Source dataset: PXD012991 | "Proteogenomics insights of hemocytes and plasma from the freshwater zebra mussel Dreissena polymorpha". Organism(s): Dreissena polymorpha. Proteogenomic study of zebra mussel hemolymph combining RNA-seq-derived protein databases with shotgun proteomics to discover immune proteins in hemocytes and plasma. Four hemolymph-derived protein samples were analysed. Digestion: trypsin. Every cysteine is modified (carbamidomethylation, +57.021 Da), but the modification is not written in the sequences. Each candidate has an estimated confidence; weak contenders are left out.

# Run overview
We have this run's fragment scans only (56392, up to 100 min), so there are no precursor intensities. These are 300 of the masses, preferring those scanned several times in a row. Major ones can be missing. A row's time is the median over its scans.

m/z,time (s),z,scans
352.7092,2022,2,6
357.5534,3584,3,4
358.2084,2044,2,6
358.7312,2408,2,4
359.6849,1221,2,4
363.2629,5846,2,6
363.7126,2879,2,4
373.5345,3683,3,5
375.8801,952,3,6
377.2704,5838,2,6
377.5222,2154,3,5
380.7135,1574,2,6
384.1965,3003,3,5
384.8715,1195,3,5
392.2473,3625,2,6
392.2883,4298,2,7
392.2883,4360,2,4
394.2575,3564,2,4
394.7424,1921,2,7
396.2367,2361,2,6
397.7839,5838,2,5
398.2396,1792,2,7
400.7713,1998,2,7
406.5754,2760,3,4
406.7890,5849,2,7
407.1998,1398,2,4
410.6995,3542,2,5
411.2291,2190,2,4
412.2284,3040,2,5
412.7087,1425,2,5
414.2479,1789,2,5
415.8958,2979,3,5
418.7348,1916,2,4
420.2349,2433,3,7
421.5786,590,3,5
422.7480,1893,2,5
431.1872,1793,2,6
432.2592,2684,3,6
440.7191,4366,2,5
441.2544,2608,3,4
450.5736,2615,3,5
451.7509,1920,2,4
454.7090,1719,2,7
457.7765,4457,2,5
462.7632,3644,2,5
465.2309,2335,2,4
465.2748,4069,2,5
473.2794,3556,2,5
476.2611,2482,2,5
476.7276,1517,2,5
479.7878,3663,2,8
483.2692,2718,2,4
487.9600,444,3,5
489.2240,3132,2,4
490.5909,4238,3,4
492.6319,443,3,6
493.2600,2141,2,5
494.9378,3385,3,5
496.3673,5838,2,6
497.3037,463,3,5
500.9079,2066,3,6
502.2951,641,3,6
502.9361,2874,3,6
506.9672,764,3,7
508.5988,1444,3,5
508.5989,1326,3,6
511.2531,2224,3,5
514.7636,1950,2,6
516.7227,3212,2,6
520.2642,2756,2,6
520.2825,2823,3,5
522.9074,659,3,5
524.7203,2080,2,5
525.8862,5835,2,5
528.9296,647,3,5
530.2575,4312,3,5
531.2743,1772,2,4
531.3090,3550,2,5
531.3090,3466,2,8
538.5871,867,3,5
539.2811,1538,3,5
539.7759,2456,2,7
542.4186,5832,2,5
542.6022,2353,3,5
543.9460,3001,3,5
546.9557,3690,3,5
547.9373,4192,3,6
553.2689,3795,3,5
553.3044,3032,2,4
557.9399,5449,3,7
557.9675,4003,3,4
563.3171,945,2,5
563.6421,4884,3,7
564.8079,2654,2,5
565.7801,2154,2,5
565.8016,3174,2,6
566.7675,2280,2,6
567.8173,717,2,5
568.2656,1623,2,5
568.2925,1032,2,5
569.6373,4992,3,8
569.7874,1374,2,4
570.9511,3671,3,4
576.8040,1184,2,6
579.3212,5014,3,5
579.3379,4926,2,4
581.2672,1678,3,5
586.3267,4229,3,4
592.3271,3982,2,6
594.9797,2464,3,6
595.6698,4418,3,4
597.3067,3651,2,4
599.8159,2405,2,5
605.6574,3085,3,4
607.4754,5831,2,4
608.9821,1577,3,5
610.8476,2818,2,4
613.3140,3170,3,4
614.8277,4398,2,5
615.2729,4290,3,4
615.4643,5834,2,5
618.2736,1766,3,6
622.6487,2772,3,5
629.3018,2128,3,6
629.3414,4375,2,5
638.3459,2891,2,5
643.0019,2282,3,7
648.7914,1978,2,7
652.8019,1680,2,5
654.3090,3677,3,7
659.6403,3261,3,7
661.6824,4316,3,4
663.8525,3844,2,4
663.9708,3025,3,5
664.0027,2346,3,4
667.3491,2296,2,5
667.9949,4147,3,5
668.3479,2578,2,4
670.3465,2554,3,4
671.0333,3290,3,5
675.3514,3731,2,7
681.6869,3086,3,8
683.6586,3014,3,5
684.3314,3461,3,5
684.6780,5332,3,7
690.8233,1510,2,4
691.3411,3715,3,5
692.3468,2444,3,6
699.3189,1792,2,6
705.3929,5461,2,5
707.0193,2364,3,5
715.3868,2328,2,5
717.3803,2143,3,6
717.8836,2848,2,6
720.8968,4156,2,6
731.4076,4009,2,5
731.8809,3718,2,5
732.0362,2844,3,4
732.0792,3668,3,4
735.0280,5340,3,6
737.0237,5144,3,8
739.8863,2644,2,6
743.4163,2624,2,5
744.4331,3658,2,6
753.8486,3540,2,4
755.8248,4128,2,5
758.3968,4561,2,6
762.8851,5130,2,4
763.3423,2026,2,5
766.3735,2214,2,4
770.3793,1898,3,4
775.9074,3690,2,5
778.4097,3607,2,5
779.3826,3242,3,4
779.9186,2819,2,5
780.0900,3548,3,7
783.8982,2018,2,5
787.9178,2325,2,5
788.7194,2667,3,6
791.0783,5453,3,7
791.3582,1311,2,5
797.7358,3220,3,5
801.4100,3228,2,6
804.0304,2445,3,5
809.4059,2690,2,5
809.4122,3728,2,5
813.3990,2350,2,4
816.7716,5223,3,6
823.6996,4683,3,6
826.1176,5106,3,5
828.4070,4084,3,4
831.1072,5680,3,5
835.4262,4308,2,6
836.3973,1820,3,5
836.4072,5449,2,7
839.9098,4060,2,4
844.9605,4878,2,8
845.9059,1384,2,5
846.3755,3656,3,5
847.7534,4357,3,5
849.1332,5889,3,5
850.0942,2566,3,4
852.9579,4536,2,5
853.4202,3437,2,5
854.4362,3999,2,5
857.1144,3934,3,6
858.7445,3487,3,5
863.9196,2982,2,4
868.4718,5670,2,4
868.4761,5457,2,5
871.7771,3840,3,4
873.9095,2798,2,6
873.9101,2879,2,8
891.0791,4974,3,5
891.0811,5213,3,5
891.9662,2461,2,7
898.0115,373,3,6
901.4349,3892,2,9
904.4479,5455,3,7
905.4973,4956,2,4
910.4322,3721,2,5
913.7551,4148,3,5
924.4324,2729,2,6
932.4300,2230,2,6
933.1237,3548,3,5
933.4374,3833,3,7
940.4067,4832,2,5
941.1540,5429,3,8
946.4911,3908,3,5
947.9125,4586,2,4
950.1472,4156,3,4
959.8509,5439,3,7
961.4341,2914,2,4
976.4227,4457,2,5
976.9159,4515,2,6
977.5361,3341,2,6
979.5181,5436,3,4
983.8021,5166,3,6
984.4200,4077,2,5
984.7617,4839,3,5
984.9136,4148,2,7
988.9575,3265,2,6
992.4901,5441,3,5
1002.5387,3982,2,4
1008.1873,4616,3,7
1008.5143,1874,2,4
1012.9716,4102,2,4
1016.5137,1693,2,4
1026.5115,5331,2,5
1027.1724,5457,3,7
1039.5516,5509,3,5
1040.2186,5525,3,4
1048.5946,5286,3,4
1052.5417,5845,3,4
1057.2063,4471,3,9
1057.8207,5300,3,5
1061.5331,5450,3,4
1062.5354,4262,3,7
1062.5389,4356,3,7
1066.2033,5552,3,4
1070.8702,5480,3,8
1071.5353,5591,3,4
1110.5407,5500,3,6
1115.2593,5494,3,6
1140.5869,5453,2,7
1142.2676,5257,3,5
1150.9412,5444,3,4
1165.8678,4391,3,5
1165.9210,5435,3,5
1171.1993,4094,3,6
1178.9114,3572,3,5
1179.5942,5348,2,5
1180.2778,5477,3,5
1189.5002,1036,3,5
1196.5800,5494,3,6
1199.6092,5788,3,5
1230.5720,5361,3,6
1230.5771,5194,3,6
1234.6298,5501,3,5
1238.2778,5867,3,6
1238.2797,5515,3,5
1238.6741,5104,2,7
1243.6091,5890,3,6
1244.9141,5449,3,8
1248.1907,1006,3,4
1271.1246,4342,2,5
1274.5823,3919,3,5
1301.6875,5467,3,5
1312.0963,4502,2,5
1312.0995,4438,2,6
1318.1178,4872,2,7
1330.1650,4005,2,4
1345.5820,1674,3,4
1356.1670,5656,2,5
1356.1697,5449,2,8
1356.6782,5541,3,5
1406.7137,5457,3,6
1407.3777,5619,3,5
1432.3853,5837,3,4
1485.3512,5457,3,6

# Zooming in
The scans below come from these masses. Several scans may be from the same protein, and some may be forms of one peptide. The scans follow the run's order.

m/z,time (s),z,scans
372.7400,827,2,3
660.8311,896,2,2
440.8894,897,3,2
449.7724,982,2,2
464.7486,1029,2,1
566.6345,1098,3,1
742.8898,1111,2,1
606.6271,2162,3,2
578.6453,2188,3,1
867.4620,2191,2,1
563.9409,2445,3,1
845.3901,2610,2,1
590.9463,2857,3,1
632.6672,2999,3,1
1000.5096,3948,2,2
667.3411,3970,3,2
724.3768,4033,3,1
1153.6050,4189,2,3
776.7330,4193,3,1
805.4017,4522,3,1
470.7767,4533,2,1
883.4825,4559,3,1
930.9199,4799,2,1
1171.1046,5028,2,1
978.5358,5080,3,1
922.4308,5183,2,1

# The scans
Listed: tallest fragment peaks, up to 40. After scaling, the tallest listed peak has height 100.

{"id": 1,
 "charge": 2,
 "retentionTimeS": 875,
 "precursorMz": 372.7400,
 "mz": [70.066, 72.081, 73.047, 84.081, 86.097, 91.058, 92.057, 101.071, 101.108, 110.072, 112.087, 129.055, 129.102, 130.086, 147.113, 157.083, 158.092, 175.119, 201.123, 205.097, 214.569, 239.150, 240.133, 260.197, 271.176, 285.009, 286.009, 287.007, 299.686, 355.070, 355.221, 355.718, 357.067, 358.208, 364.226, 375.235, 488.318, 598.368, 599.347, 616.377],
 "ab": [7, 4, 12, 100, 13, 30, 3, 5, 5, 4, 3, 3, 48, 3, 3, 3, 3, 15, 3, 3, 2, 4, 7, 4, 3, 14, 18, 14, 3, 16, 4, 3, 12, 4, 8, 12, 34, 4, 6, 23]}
Leading candidate: KAGISIR
Certainty: 85%
Also possible: none close
Annotation:
175.119  y1
375.235  y3
488.318  y4
616.377  y6
158.092  y1-NH3
271.176  y2-NH3
358.208  y3-NH3
598.368  y6-H2O
599.347  y6-NH3
299.686  y6-H2O++
239.150  b3-H2O
240.133  b3-NH3
101.108  a1
364.226  prec-NH3++
84.081  imm(K-NH3)
86.097  imm(L/I)
112.087  imm(R-NH3)

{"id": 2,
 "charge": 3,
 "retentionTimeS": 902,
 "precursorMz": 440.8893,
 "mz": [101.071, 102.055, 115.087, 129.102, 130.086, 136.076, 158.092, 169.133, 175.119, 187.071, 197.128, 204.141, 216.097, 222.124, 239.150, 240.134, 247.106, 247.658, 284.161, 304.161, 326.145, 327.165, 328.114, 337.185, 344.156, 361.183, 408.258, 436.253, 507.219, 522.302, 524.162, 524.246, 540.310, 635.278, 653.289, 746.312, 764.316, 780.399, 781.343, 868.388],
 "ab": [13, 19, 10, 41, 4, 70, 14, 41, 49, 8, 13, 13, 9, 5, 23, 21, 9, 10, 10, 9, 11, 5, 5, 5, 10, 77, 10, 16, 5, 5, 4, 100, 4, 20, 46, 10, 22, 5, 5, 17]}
Leading candidate: QKPVSQEYGER
Certainty: 99%
Also possible: none close
Annotation:
175.119  y1
304.161  y2
361.183  y3
524.246  y4
653.289  y5
781.343  y6
540.310  b5
158.092  y1-NH3
344.156  y3-NH3
507.219  y4-NH3
635.278  y5-H2O
764.316  y6-NH3
239.150  b2-H2O
240.134  b2-NH3
337.185  b3-NH3
436.253  b4-NH3
522.302  b5-H2O
101.071  a1
169.133  internal PV-CO
187.071  internal GE
197.128  internal PV
216.097  internal SQ
284.161  internal PVS
102.055  imm(E)
136.076  imm(Y)

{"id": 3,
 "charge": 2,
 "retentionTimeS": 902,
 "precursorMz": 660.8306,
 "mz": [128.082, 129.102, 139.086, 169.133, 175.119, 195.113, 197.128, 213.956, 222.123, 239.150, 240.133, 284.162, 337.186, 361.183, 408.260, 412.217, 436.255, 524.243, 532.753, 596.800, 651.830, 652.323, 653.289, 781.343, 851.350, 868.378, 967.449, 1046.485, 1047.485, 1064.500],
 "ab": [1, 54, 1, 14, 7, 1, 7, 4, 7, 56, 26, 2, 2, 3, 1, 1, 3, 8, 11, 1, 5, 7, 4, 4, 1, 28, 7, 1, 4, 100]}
The same neutral mass as scan 2, in a different charge state and at about the same time. Shared peaks include that scan's y1, y3, y4, y5 and y6.
Leading candidate: QKPVSQEYGER
Certainty: 99%
Also possible: none close
Annotation:
175.119  y1
361.183  y3
524.243  y4
653.289  y5
781.343  y6
868.378  y7
967.449  y8
1064.500  y9
532.753  y9++
596.800  y10++
851.350  y7-NH3
1046.485  y9-H2O
239.150  b2-H2O
240.133  b2-NH3
337.186  b3-NH3
436.255  b4-NH3
651.830  prec-H2O++
652.323  prec-NH3++
169.133  internal PV-CO
197.128  internal PV
284.162  internal PVS
412.217  internal PVSQ

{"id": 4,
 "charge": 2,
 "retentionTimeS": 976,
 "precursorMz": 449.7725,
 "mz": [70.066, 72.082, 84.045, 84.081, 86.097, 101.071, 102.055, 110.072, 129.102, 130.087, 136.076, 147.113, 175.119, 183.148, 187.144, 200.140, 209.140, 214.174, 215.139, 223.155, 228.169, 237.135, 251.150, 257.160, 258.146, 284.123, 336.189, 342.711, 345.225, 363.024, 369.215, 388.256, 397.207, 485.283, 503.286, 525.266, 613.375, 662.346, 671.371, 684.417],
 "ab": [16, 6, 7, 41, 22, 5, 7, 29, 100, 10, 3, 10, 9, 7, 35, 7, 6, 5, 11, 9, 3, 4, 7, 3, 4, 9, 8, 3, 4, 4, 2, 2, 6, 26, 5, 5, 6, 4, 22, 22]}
Leading candidate: KVPADLQK
Certainty: 99%
Also possible: none close
Annotation:
147.113  y1
388.256  y3
503.286  y4
671.371  y6
336.189  y6++
228.169  b2
129.102  y1-H2O
130.087  y1-NH3
257.160  y2-H2O
258.146  y2-NH3
284.123  internal PAD
397.207  internal PADL
525.266  internal PADLQ
70.066  imm(P)
72.082  imm(V)
84.045  imm(Q-NH3)
84.081  imm(K-NH3)
86.097  imm(L/I)
101.071  imm(Q)

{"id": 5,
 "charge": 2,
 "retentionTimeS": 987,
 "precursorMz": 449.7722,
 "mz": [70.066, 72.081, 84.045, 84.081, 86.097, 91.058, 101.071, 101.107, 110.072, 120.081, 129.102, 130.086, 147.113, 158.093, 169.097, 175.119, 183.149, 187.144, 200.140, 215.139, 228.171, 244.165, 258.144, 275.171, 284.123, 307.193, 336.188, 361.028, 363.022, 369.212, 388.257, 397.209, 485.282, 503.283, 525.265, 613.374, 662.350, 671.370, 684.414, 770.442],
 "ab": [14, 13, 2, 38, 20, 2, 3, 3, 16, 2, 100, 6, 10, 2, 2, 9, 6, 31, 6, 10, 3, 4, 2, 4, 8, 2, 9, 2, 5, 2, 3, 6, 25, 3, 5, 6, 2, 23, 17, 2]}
The same precursor as scan 4 and at about the same time. Recurring here: scan 4's b2, y1, y3, y4, y6 and y6++.
Leading candidate: KVPADLQK
Certainty: 99%
Also possible: none close
Annotation:
147.113  y1
275.171  y2
388.257  y3
503.283  y4
671.370  y6
336.188  y6++
770.442  y7
228.171  b2
129.102  y1-H2O
130.086  y1-NH3
258.144  y2-NH3
101.107  a1
284.123  internal PAD
397.209  internal PADL
525.265  internal PADLQ
70.066  imm(P)
72.081  imm(V)
84.045  imm(Q-NH3)
84.081  imm(K-NH3)
86.097  imm(L/I)
101.071  imm(Q)

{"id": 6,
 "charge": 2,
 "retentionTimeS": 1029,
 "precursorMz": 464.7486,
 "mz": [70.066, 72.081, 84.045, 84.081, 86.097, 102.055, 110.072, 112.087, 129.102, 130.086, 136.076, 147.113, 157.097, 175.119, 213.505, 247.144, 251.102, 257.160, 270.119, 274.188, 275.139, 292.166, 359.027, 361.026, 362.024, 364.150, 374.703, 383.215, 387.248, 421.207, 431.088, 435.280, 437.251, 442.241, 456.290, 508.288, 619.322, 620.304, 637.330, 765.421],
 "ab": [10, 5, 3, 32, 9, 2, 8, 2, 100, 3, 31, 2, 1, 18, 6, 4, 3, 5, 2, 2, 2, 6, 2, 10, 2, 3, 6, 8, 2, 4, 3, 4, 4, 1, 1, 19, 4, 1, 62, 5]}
Leading candidate: YKEAYVR
Certainty: 99%
Also possible: none close
Annotation:
175.119  y1
274.188  y2
437.251  y3
508.288  y4
637.330  y5
765.421  y6
383.215  y6++
292.166  b2
421.207  b3
257.160  y2-NH3
619.322  y5-H2O
620.304  y5-NH3
374.703  y6-NH3++
275.139  b2-NH3
364.150  internal EAY
72.081  imm(V)
84.045  imm(E-H2O)
84.081  imm(K-NH3)
102.055  imm(E)
112.087  imm(R-NH3)
136.076  imm(Y)

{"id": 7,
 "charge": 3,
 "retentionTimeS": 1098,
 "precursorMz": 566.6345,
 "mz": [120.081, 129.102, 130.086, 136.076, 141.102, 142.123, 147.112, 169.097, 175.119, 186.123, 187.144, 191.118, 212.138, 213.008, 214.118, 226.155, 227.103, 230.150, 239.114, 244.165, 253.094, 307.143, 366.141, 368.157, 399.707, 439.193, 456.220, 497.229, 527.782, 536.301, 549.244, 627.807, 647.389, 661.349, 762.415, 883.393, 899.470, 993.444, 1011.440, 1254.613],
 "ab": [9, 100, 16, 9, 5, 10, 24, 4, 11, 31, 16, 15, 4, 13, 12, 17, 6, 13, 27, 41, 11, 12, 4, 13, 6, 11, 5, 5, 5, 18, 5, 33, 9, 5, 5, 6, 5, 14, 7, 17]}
Leading candidate: ITTKPEEHDFKQPK
Certainty: 90%
Also possible: none close
Annotation:
147.112  y1
244.165  y2
647.389  y5
762.415  y6
899.470  y7
1254.613  y10
627.807  y10++
129.102  y1-H2O
130.086  y1-NH3
226.155  y2-H2O
187.144  a2
120.081  imm(F)

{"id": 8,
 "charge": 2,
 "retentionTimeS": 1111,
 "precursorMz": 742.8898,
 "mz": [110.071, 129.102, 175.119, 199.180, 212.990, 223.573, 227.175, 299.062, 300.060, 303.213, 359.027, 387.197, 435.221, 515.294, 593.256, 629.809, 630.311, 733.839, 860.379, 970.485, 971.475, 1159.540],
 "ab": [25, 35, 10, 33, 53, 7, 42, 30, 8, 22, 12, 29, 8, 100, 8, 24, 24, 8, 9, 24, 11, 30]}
Leading candidate: ILVGNKDDDPDRK
Certainty: 99%
Also possible: none close
Annotation:
303.213  y2
515.294  y4
630.311  y5
860.379  y7
1159.540  y10
629.809  y11++
227.175  b2
970.485  b9
129.102  y1-H2O
199.180  a2

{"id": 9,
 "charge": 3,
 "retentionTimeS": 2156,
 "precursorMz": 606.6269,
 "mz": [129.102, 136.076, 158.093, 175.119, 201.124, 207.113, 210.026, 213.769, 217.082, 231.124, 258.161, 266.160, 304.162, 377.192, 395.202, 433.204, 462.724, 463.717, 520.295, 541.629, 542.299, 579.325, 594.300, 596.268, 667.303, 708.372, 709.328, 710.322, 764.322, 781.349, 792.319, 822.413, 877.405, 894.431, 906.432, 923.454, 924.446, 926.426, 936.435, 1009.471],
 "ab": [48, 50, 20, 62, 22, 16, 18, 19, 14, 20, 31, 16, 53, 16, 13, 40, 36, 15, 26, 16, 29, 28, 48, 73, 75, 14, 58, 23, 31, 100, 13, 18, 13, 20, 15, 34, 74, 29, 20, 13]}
Leading candidate: KHEAIETDINAYEER
Certainty: 99%
Also possible: none close
Annotation:
175.119  y1
304.162  y2
433.204  y3
596.268  y4
667.303  y5
781.349  y6
894.431  y7
1009.471  y8
266.160  b2
395.202  b3
579.325  b5
708.372  b6
924.446  b8
462.724  b8++
158.093  y1-NH3
764.322  y6-NH3
877.405  y7-NH3
377.192  b3-H2O
906.432  b8-H2O
217.082  internal TD
136.076  imm(Y)

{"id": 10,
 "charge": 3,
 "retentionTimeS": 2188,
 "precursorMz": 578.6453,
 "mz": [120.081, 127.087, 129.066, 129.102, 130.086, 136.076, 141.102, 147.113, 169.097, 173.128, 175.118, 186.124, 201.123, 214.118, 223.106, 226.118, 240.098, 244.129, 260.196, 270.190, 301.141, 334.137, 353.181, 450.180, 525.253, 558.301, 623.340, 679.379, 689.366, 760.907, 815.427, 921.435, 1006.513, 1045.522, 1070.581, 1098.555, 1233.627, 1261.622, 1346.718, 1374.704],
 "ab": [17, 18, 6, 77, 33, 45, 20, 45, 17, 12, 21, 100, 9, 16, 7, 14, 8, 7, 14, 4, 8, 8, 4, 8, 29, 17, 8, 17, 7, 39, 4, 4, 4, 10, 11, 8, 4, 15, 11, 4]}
Leading candidate: NVYSTVEQRPAASAIK
Certainty: 90%
Also possible: none close
Annotation:
147.113  y1
260.196  y2
1070.581  y10
679.379  y13++
760.907  y14++
214.118  b2
921.435  b8
129.102  y1-H2O
130.086  y1-NH3
201.123  y4-NH3++
186.124  a2
141.102  internal PA-CO
169.097  internal PA
136.076  imm(Y)

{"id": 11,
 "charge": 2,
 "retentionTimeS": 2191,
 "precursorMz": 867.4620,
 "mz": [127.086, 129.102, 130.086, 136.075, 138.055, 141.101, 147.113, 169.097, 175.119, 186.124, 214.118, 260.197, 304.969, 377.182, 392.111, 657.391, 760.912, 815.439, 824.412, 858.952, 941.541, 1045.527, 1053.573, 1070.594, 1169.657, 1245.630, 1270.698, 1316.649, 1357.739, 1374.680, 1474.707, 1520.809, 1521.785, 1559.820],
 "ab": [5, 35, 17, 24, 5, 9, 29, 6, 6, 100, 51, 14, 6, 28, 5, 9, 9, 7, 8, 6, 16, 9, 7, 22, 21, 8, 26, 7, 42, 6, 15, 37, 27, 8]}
Same neutral mass as scan 10, in a different charge state and at about the same time. The peaks in common include that scan's b2, y1, y2, y10 and y14++.
Leading candidate: NVYSTVEQRPAASAIK
Certainty: 99%
Also possible: none close
Annotation:
147.113  y1
260.197  y2
657.391  y7
941.541  y9
1070.594  y10
1169.657  y11
1270.698  y12
1357.739  y13
1520.809  y14
760.912  y14++
214.118  b2
377.182  b3
1245.630  b11
1316.649  b12
1474.707  b14
129.102  y1-H2O
130.086  y1-NH3
1053.573  y10-NH3
186.124  a2
858.952  prec-NH3++
141.101  internal PA-CO
169.097  internal PA
136.075  imm(Y)

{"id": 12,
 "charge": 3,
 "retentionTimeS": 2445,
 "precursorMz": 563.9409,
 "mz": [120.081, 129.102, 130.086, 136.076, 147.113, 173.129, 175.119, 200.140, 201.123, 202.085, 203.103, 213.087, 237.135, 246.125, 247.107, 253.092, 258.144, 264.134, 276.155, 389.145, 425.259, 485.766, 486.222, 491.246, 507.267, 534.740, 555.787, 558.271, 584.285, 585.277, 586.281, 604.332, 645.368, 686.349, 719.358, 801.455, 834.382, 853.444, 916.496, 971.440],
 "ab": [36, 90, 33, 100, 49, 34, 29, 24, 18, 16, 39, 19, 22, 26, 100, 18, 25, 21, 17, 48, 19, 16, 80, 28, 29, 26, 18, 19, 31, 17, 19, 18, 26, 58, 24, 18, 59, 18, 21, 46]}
Leading candidate: QYNLTVHDDLSQEK
Certainty: 99%
Also possible: none close
Annotation:
147.113  y1
276.155  y2
491.246  y4
246.125  y4++
604.332  y5
719.358  y6
834.382  y7
486.222  y8++
586.281  y10++
129.102  y1-H2O
130.086  y1-NH3
258.144  y2-H2O
389.145  b3-NH3
534.740  b9-H2O++
264.134  a2
558.271  prec-NH3+++
173.129  internal TV-CO
201.123  internal TV
237.135  internal VH
253.092  internal HD
136.076  imm(Y)

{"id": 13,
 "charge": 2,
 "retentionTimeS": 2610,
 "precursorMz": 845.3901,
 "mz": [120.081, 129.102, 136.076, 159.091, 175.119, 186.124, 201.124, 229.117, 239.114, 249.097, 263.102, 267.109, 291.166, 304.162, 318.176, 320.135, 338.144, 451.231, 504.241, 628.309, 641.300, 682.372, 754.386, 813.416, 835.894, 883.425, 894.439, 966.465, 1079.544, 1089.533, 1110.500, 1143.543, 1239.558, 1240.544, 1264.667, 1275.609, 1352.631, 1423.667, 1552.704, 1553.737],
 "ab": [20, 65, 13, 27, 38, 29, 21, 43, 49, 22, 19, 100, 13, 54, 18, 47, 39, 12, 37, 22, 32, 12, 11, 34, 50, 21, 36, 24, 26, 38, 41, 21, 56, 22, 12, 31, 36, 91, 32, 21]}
Against scan 9, the neutral mass is about 128.09 Da lighter. Recurring here: that scan's y1, y2 and y7. Moved by the same mass: that scan's b3 to 267.109 (b2 here), b5 to 451.231 (b4 here).
Leading candidate: HEAIETDINAYEER
Certainty: 99%
Also possible: none close
Annotation:
175.119  y1
304.162  y2
894.439  y7
1110.500  y9
1239.558  y10
1352.631  y11
1423.667  y12
1552.704  y13
267.109  b2
338.144  b3
451.231  b4
249.097  b2-H2O
320.135  b3-H2O
1240.544  b11-NH3
239.114  a2
201.124  internal DI-CO
229.117  internal DI
136.076  imm(Y)

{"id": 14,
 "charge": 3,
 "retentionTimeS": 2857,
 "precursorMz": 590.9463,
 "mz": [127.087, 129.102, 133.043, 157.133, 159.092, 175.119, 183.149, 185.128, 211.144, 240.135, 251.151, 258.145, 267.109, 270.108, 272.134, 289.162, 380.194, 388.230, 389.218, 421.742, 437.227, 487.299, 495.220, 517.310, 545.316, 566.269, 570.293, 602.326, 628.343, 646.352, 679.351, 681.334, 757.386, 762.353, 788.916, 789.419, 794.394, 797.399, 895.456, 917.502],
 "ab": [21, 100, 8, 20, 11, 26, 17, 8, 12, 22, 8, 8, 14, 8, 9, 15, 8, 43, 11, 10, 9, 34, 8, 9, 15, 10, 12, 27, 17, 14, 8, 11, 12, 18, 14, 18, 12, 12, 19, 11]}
Leading candidate: WLHEIDTNCDVVNR
Certainty: 99%
Also possible: none close
Annotation:
175.119  y1
289.162  y2
388.230  y3
487.299  y4
602.326  y5
762.353  y6
437.227  b3
566.269  b4
679.351  b5
794.394  b6
272.134  y2-NH3
380.194  internal LHE
495.220  internal HEID
133.043  imm(C(cam))
159.092  imm(W)

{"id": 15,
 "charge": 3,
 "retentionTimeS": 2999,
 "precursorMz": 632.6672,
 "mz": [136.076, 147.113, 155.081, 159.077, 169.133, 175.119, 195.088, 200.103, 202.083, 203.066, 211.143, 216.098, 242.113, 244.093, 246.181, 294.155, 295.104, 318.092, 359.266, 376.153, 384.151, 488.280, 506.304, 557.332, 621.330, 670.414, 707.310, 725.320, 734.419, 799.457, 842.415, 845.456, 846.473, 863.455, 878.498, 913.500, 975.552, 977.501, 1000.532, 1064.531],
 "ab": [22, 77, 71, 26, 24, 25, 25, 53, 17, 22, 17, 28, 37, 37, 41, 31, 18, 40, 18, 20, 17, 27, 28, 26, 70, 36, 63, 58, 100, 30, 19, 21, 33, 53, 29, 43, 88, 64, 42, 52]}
Leading candidate: GHVTQDSPVPGSPLYTIK
Certainty: 90%
Also possible: none close
Annotation:
147.113  y1
878.498  y8
975.552  y9
488.280  y9++
195.088  b2
294.155  b3
725.320  b7
707.310  b7-H2O
242.113  internal PGS
136.076  imm(Y)

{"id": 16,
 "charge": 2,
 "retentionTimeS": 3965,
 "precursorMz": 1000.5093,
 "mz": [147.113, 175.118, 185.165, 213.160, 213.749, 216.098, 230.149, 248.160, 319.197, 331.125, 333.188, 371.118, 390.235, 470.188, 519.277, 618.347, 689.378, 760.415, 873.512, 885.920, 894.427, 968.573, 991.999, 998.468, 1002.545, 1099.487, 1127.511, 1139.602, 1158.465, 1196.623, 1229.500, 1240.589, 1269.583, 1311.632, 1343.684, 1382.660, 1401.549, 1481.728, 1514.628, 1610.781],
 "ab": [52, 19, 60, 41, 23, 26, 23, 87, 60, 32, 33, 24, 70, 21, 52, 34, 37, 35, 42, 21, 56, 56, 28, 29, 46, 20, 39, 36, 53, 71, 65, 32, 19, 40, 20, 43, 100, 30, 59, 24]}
Leading candidate: LVSQDNFGHELAAVEAATK
Certainty: 99%
Also possible: none close
Annotation:
147.113  y1
248.160  y2
319.197  y3
390.235  y4
519.277  y5
618.347  y6
689.378  y7
760.415  y8
873.512  y9
1002.545  y10
1139.602  y11
1196.623  y12
1343.684  y13
894.427  y17++
213.160  b2
998.468  b9
1127.511  b10
1240.589  b11
1311.632  b12
1382.660  b13
1481.728  b14
1610.781  b15
230.149  y2-H2O
885.920  y17-NH3++
185.165  a2
991.999  prec-NH3++
216.098  internal SQ
331.125  internal SQD
Probably mixed in: ADDSVLGDAGGYSCWDTGR/2 at m/z 1001.42, with y1 175.118, y3 333.188, y10 1158.465, y11 1229.500, y13 1401.549, y14 1514.628

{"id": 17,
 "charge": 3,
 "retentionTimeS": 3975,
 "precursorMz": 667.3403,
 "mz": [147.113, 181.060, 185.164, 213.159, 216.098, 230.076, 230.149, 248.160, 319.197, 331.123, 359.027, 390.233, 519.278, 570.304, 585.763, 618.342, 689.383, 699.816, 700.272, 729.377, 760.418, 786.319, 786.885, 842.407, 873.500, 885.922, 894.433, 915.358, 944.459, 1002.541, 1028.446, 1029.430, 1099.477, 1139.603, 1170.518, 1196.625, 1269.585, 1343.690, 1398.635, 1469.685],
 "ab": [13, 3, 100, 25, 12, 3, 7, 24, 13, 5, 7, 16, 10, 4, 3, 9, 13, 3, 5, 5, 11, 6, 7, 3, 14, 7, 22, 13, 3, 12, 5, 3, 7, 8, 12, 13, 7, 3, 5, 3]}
The same neutral mass as scan 16, at another charge and at about the same time. Recurring here: scan 16's y7, y8, y9, y10, y11, y12, y13 and y17++.
Leading candidate: LVSQDNFGHELAAVEAATK
Certainty: 99%
Also possible: none close
Annotation:
147.113  y1
248.160  y2
319.197  y3
390.233  y4
519.278  y5
618.342  y6
689.383  y7
760.418  y8
873.500  y9
1002.541  y10
1139.603  y11
570.304  y11++
1196.625  y12
1343.690  y13
729.377  y14++
786.885  y15++
894.433  y17++
213.159  b2
230.149  y2-H2O
842.407  y16-NH3++
885.922  y17-NH3++
185.164  a2
216.098  internal SQ
230.076  internal DN
331.123  internal SQD

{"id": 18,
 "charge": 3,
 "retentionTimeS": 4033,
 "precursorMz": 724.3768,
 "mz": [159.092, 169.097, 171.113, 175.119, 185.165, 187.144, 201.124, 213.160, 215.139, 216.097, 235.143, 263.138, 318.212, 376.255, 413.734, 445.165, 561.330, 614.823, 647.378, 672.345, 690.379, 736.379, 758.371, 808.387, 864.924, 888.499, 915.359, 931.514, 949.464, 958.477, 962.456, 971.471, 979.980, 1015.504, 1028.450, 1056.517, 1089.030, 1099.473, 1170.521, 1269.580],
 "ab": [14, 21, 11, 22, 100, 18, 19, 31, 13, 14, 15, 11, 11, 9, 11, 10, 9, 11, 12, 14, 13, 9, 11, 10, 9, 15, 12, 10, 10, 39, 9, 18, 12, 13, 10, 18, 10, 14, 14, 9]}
Leading candidate: LVSQDNFGHELAAVEAATK[+43.0058]K
Certainty: 30%
Also possible: LVSQDNFGHELAAVEAATKK[+43.0058] (5%)
These differ only in where the modification sits.
Annotation under the best match:
318.212  y2
561.330  y5
690.379  y6
931.514  y9
979.980  y18++
213.160  b2
971.471  y18-NH3++
185.165  a2
445.165  internal SQDN

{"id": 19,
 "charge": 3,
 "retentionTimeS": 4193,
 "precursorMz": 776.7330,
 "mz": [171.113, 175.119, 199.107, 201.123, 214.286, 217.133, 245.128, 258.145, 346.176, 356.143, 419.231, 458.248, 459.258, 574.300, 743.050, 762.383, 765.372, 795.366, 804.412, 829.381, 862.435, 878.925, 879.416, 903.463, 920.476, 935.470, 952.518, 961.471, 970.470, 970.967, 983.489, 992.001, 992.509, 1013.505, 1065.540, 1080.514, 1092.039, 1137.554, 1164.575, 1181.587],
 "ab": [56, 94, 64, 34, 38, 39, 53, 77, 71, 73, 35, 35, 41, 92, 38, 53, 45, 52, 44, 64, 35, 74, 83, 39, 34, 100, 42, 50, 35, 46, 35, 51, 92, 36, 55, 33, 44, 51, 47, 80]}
Leading candidate: TPFLLVGTQSDLRDDASTIEK with a sodium ion in place of a proton (+21.982 Da); the site is not settled
Certainty: 40%
Also possible: none close
Annotation:
574.300  y10++
829.381  y15++
878.925  y16++
935.470  y17++
992.001  y18++
1065.540  y19++
199.107  b2
346.176  b3
459.258  b4
1181.587  b11
970.470  b18++
258.145  y2-H2O
983.489  y18-NH3++
961.471  b18-H2O++
171.113  a2
217.133  internal PF-CO
245.128  internal PF
970.967  b18++ isotope
992.509  y18++ isotope

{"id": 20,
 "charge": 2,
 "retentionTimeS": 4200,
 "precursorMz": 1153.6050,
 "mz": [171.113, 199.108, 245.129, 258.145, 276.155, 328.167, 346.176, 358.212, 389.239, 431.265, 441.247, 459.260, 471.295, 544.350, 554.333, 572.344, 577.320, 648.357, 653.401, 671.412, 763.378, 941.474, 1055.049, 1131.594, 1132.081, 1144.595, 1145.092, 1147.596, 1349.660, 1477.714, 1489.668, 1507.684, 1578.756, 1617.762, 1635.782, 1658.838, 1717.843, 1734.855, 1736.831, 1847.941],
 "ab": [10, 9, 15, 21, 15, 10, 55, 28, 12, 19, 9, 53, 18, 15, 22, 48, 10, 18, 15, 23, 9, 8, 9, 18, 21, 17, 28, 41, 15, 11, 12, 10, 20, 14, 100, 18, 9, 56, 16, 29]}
Leading candidate: TPFLLVGTQSDLRDDASTIEK
Certainty: 90%
Also possible: none close
Annotation:
276.155  y2
389.239  y3
577.320  y5
648.357  y6
763.378  y7
1147.596  y10
1349.660  y12
1477.714  y13
1578.756  y14
1635.782  y15
1734.855  y16
1847.941  y17
199.108  b2
346.176  b3
459.260  b4
572.344  b5
671.412  b6
1658.838  b15
258.145  y2-H2O
1617.762  y15-H2O
328.167  b3-H2O
441.247  b4-H2O
554.333  b5-H2O
653.401  b6-H2O
171.113  a2
431.265  a4
544.350  a5
1144.595  prec-H2O++
1145.092  prec-NH3++
245.129  internal PF
358.212  internal PFL
471.295  internal PFLL

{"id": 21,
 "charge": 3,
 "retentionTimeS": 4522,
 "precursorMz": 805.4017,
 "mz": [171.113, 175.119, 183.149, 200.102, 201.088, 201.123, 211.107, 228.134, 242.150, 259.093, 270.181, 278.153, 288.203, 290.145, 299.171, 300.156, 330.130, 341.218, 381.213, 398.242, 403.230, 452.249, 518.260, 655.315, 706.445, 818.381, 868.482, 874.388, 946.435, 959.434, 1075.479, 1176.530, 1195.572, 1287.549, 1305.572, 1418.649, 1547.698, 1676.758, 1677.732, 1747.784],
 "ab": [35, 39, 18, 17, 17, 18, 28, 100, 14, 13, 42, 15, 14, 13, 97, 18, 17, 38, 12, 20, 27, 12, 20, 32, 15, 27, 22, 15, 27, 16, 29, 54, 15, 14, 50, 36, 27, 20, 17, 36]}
Leading candidate: VQAVVAVAEELETEQYHDIDR
Certainty: 99%
Also possible: none close
Annotation:
175.119  y1
290.145  y2
403.230  y3
518.260  y4
655.315  y5
818.381  y6
946.435  y7
1075.479  y8
1176.530  y9
1305.572  y10
1418.649  y11
1547.698  y12
1676.758  y13
1747.784  y14
874.388  y14++
959.434  y16++
228.134  b2
299.171  b3
398.242  b4
1287.549  y10-H2O
211.107  b2-NH3
381.213  b4-NH3
171.113  internal AV
200.102  internal QA
201.088  internal AE
242.150  internal AVA
259.093  internal EE
270.181  internal AVV
300.156  internal VAE
330.130  internal AEE
341.218  internal AVVA

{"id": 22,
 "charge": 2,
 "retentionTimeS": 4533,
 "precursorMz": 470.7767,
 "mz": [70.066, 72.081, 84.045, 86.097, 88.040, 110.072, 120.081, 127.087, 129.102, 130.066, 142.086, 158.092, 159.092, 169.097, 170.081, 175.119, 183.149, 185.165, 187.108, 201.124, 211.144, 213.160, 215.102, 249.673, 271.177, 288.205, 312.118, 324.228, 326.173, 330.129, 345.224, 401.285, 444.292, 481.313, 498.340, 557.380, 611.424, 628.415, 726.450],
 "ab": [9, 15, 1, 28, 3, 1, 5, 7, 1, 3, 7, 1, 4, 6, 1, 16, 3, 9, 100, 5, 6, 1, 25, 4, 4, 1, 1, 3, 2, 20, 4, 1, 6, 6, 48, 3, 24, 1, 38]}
Leading candidate: DVDLPLLR
Certainty: 95%
Also possible: none close
Annotation:
175.119  y1
288.205  y2
401.285  y3
498.340  y4
249.673  y4++
611.424  y5
726.450  y6
215.102  b2
330.129  b3
158.092  y1-NH3
271.177  y2-NH3
481.313  y4-NH3
312.118  b3-H2O
88.040  a1
187.108  a2
183.149  internal LP-CO
211.144  internal LP
324.228  internal LPL
326.173  internal DLP
70.066  imm(P)
72.081  imm(V)
86.097  imm(L/I)

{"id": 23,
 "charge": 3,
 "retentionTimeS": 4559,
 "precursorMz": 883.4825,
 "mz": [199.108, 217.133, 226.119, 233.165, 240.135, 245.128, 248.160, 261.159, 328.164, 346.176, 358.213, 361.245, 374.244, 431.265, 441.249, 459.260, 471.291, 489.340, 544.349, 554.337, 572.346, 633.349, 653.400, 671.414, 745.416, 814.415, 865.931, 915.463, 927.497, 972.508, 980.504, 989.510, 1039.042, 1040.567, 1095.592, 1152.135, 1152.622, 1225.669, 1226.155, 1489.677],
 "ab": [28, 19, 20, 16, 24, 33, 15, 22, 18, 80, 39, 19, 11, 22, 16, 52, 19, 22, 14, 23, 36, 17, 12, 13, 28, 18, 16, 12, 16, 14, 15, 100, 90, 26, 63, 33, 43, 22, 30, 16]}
Relative to scan 20, the neutral mass is about 342.23 Da heavier. Recurring here: that scan's b2, b3, b4, b5 and b6.
Leading candidate: TPFLLVGTQSDLRDDASTIEKLTK
Certainty: 90%
Also possible: none close
Annotation:
248.160  y2
361.245  y3
489.340  y4
745.416  y13++
989.510  y18++
1039.042  y19++
1095.592  y20++
1152.135  y21++
1225.669  y22++
199.108  b2
346.176  b3
459.260  b4
572.346  b5
671.414  b6
980.504  y18-H2O++
328.164  b3-H2O
441.249  b4-H2O
554.337  b5-H2O
653.400  b6-H2O
431.265  a4
544.349  a5
217.133  internal PF-CO
233.165  internal FL-CO
245.128  internal PF
261.159  internal FL
358.213  internal PFL
374.244  internal FLL

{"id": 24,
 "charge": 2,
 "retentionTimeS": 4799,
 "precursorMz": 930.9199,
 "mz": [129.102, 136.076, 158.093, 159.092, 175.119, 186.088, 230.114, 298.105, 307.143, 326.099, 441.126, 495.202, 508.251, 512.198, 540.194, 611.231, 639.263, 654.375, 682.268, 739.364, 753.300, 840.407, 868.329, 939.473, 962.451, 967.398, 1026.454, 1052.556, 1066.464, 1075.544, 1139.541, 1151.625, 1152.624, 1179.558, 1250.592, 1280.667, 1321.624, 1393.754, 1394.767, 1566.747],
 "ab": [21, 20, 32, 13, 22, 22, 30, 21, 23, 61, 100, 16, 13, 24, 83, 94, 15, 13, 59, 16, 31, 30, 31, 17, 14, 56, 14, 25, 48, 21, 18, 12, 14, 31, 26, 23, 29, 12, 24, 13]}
Leading candidate: TQYN[+0.9840]DVLEM[+15.9949]LEGFER
Certainty: 55%
Also possible: none close
Annotation:
175.119  y1
508.251  y4
1026.454  y8
1139.541  y9
230.114  b2
158.093  y1-NH3
1075.544  y9-CH4SO
136.076  imm(Y)

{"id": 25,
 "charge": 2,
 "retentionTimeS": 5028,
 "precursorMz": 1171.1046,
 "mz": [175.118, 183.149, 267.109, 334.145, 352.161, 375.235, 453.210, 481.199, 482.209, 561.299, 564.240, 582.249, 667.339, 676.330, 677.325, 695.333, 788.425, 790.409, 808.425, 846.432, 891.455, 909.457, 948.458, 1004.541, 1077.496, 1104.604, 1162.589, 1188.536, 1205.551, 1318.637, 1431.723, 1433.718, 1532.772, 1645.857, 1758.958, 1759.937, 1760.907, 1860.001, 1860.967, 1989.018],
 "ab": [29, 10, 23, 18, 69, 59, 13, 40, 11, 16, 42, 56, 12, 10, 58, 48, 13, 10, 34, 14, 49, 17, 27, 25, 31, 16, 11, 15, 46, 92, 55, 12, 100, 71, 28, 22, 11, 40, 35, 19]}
Leading candidate: DVHETLLTILQECGQLDSIR picked at isotope +1
Certainty: 99%
Also possible: none close
Annotation:
175.118  y1
375.235  y3
788.425  y7
948.458  y8
1077.496  y9
1205.551  y10
1318.637  y11
1431.723  y12
1532.772  y13
1645.857  y14
1758.958  y15
1860.001  y16
1989.018  y17
352.161  b3
481.199  b4
582.249  b5
695.333  b6
808.425  b7
909.457  b8
1188.536  y10-NH3
334.145  b3-H2O
564.240  b5-H2O
677.325  b6-H2O
790.409  b7-H2O
891.455  b8-H2O
1004.541  b9-H2O
453.210  a4
667.339  a6
267.109  internal HE

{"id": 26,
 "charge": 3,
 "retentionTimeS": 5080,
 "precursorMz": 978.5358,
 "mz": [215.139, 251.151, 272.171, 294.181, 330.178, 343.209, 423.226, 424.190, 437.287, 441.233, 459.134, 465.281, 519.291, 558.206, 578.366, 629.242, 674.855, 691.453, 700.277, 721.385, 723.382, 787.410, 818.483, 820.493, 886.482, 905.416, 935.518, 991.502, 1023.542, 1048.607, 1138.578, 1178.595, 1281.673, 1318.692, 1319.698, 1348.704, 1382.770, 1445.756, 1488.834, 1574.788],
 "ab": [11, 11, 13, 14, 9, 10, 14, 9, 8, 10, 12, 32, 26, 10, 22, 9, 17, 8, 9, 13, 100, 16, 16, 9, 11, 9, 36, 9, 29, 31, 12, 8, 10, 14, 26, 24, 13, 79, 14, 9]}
Leading candidate: TILHILEDLPTLEPPIDHVCELLPR
Certainty: 99%
Also possible: none close
Annotation:
272.171  y2
787.410  y6
886.482  y7
1023.542  y8
1348.704  y11
674.855  y11++
1445.756  y12
723.382  y12++
1574.788  y13
215.139  b2
465.281  b4
578.366  b5
691.453  b6
820.493  b7
935.518  b8
1048.607  b9
1488.834  b13
437.287  a4
251.151  internal LH
423.226  internal PPID
441.233  internal PTLE

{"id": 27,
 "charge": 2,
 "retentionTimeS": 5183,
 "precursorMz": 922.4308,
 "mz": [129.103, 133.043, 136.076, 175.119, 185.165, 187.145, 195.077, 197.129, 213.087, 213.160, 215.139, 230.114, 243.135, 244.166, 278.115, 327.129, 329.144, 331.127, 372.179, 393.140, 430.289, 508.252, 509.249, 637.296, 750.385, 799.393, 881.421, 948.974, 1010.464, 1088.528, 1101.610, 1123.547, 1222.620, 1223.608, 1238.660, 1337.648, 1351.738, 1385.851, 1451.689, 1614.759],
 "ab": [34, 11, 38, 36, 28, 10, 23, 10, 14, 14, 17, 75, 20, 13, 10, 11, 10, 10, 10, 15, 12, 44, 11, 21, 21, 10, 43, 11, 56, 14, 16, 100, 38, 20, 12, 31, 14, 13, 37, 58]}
Leading candidate: TQYNDVLEMLEGFER
Certainty: 99%
Also possible: none close
Annotation:
175.119  y1
508.252  y4
637.296  y5
750.385  y6
881.421  y7
1010.464  y8
1123.547  y9
1222.620  y10
1337.648  y11
1451.689  y12
1614.759  y13
230.114  b2
213.087  b2-NH3
185.165  internal VL-CO
213.160  internal VL
215.139  internal LE-CO
243.135  internal LE
278.115  internal YN
329.144  internal NDV
393.140  internal YND
136.076  imm(Y)

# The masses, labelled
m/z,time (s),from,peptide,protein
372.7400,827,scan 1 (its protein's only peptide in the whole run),KAGISIR,ABC transporter domain-containing protein (A0A9D4M6Y1) (rests on one peptide)
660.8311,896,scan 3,QKPVSQEYGER,Small monomeric GTPase (A0A9D4H4Y2)
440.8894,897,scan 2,QKPVSQEYGER,Small monomeric GTPase (A0A9D4H4Y2)
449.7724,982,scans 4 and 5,KVPADLQK,Chorein N-terminal domain-containing protein (A0A9D4LYH3)
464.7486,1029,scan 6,YKEAYVR,Chorein N-terminal domain-containing protein (A0A9D4LYH3)
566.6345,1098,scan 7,ITTKPEEHDFKQPK,Chorein N-terminal domain-containing protein (A0A9D4LYH3)
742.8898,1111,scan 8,ILVGNKDDDPDRK,Ras-related protein Rab-35 (A0A9D4N7V3)
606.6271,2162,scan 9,KHEAIETDINAYEER,Uncharacterized protein (A0A9D4R7U4)
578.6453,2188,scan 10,NVYSTVEQRPAASAIK,Chorein N-terminal domain-containing protein (A0A9D4LYH3)
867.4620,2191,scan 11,NVYSTVEQRPAASAIK,Chorein N-terminal domain-containing protein (A0A9D4LYH3)
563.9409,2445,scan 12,QYNLTVHDDLSQEK,NADPH--cytochrome P450 reductase (A0A9D4MY10)
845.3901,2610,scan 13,HEAIETDINAYEER,Uncharacterized protein (A0A9D4R7U4)
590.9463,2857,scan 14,WLHEIDTNCDVVNR,Ras-related protein Rab-35 (A0A9D4N7V3)
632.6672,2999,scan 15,GHVTQDSPVPGSPLYTIK,Uncharacterized protein (A0A9D4HKH0)
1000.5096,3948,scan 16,LVSQDNFGHELAAVEAATK,Uncharacterized protein (A0A9D4R7U4)
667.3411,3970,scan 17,LVSQDNFGHELAAVEAATK,Uncharacterized protein (A0A9D4R7U4)
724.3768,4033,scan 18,LVSQDNFGHELAAVEAATK[+43.0058]K (only a guess),"Uncharacterized protein (A0A9D4R7U4), if the peptide is right"
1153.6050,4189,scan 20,TPFLLVGTQSDLRDDASTIEK,Small monomeric GTPase (A0A9D4H4Y2)
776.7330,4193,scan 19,"TPFLLVGTQSDLRDDASTIEK, carrying a sodium ion in place of a proton (+21.982 Da) at an undetermined site (only a guess)","Small monomeric GTPase (A0A9D4H4Y2), if the peptide is right"
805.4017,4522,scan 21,VQAVVAVAEELETEQYHDIDR,Uncharacterized protein (A0A9D4R7U4)
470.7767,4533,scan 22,DVDLPLLR,Chorein N-terminal domain-containing protein (A0A9D4LYH3)
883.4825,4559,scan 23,TPFLLVGTQSDLRDDASTIEKLTK,Small monomeric GTPase (A0A9D4H4Y2)
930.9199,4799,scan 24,TQYN[+0.9840]DVLEM[+15.9949]LEGFER (uncertain),"Chorein N-terminal domain-containing protein (A0A9D4LYH3), if the peptide is right"
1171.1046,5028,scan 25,DVHETLLTILQECGQLDSIR picked at isotope +1,NADPH--cytochrome P450 reductase (A0A9D4MY10)
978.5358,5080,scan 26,TILHILEDLPTLEPPIDHVCELLPR,NADPH--cytochrome P450 reductase (A0A9D4MY10)
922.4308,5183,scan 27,TQYNDVLEMLEGFER,Chorein N-terminal domain-containing protein (A0A9D4LYH3)

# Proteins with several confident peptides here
- Scans 2, 3, 20 and 23: 3 peptides of Small monomeric GTPase (DPMN_128980, A0A9D4H4Y2). These scans cover residues 202-225 and 228-238 of its 414 residues. Scan 19 may belong here too.
- Scans 4, 5, 6, 7, 10, 11, 22 and 27: 6 peptides of Chorein N-terminal domain-containing protein (DPMN_029313, A0A9D4LYH3). These scans cover residues 202-215, 232-246, 304-310, 316-323, 455-470 and 815-822 of its 946 residues. Scan 24 may belong here too.
- Scans 8 and 14: 2 peptides of Ras-related protein Rab-35 (DPMN_013701, A0A9D4N7V3). These scans cover residues 143-169 of its 246 residues.
- Scans 9, 13, 16, 17 and 21: 4 peptides of Uncharacterized protein (DPMN_099624, A0A9D4R7U4). These scans cover residues 12-66 of its 70 residues. Scan 18 may belong here too.
- Scans 12, 25 and 26: 3 peptides of NADPH--cytochrome P450 reductase (DPMN_010013, A0A9D4MY10). These scans cover residues 243-256, 424-448 and 634-653 of its 673 residues.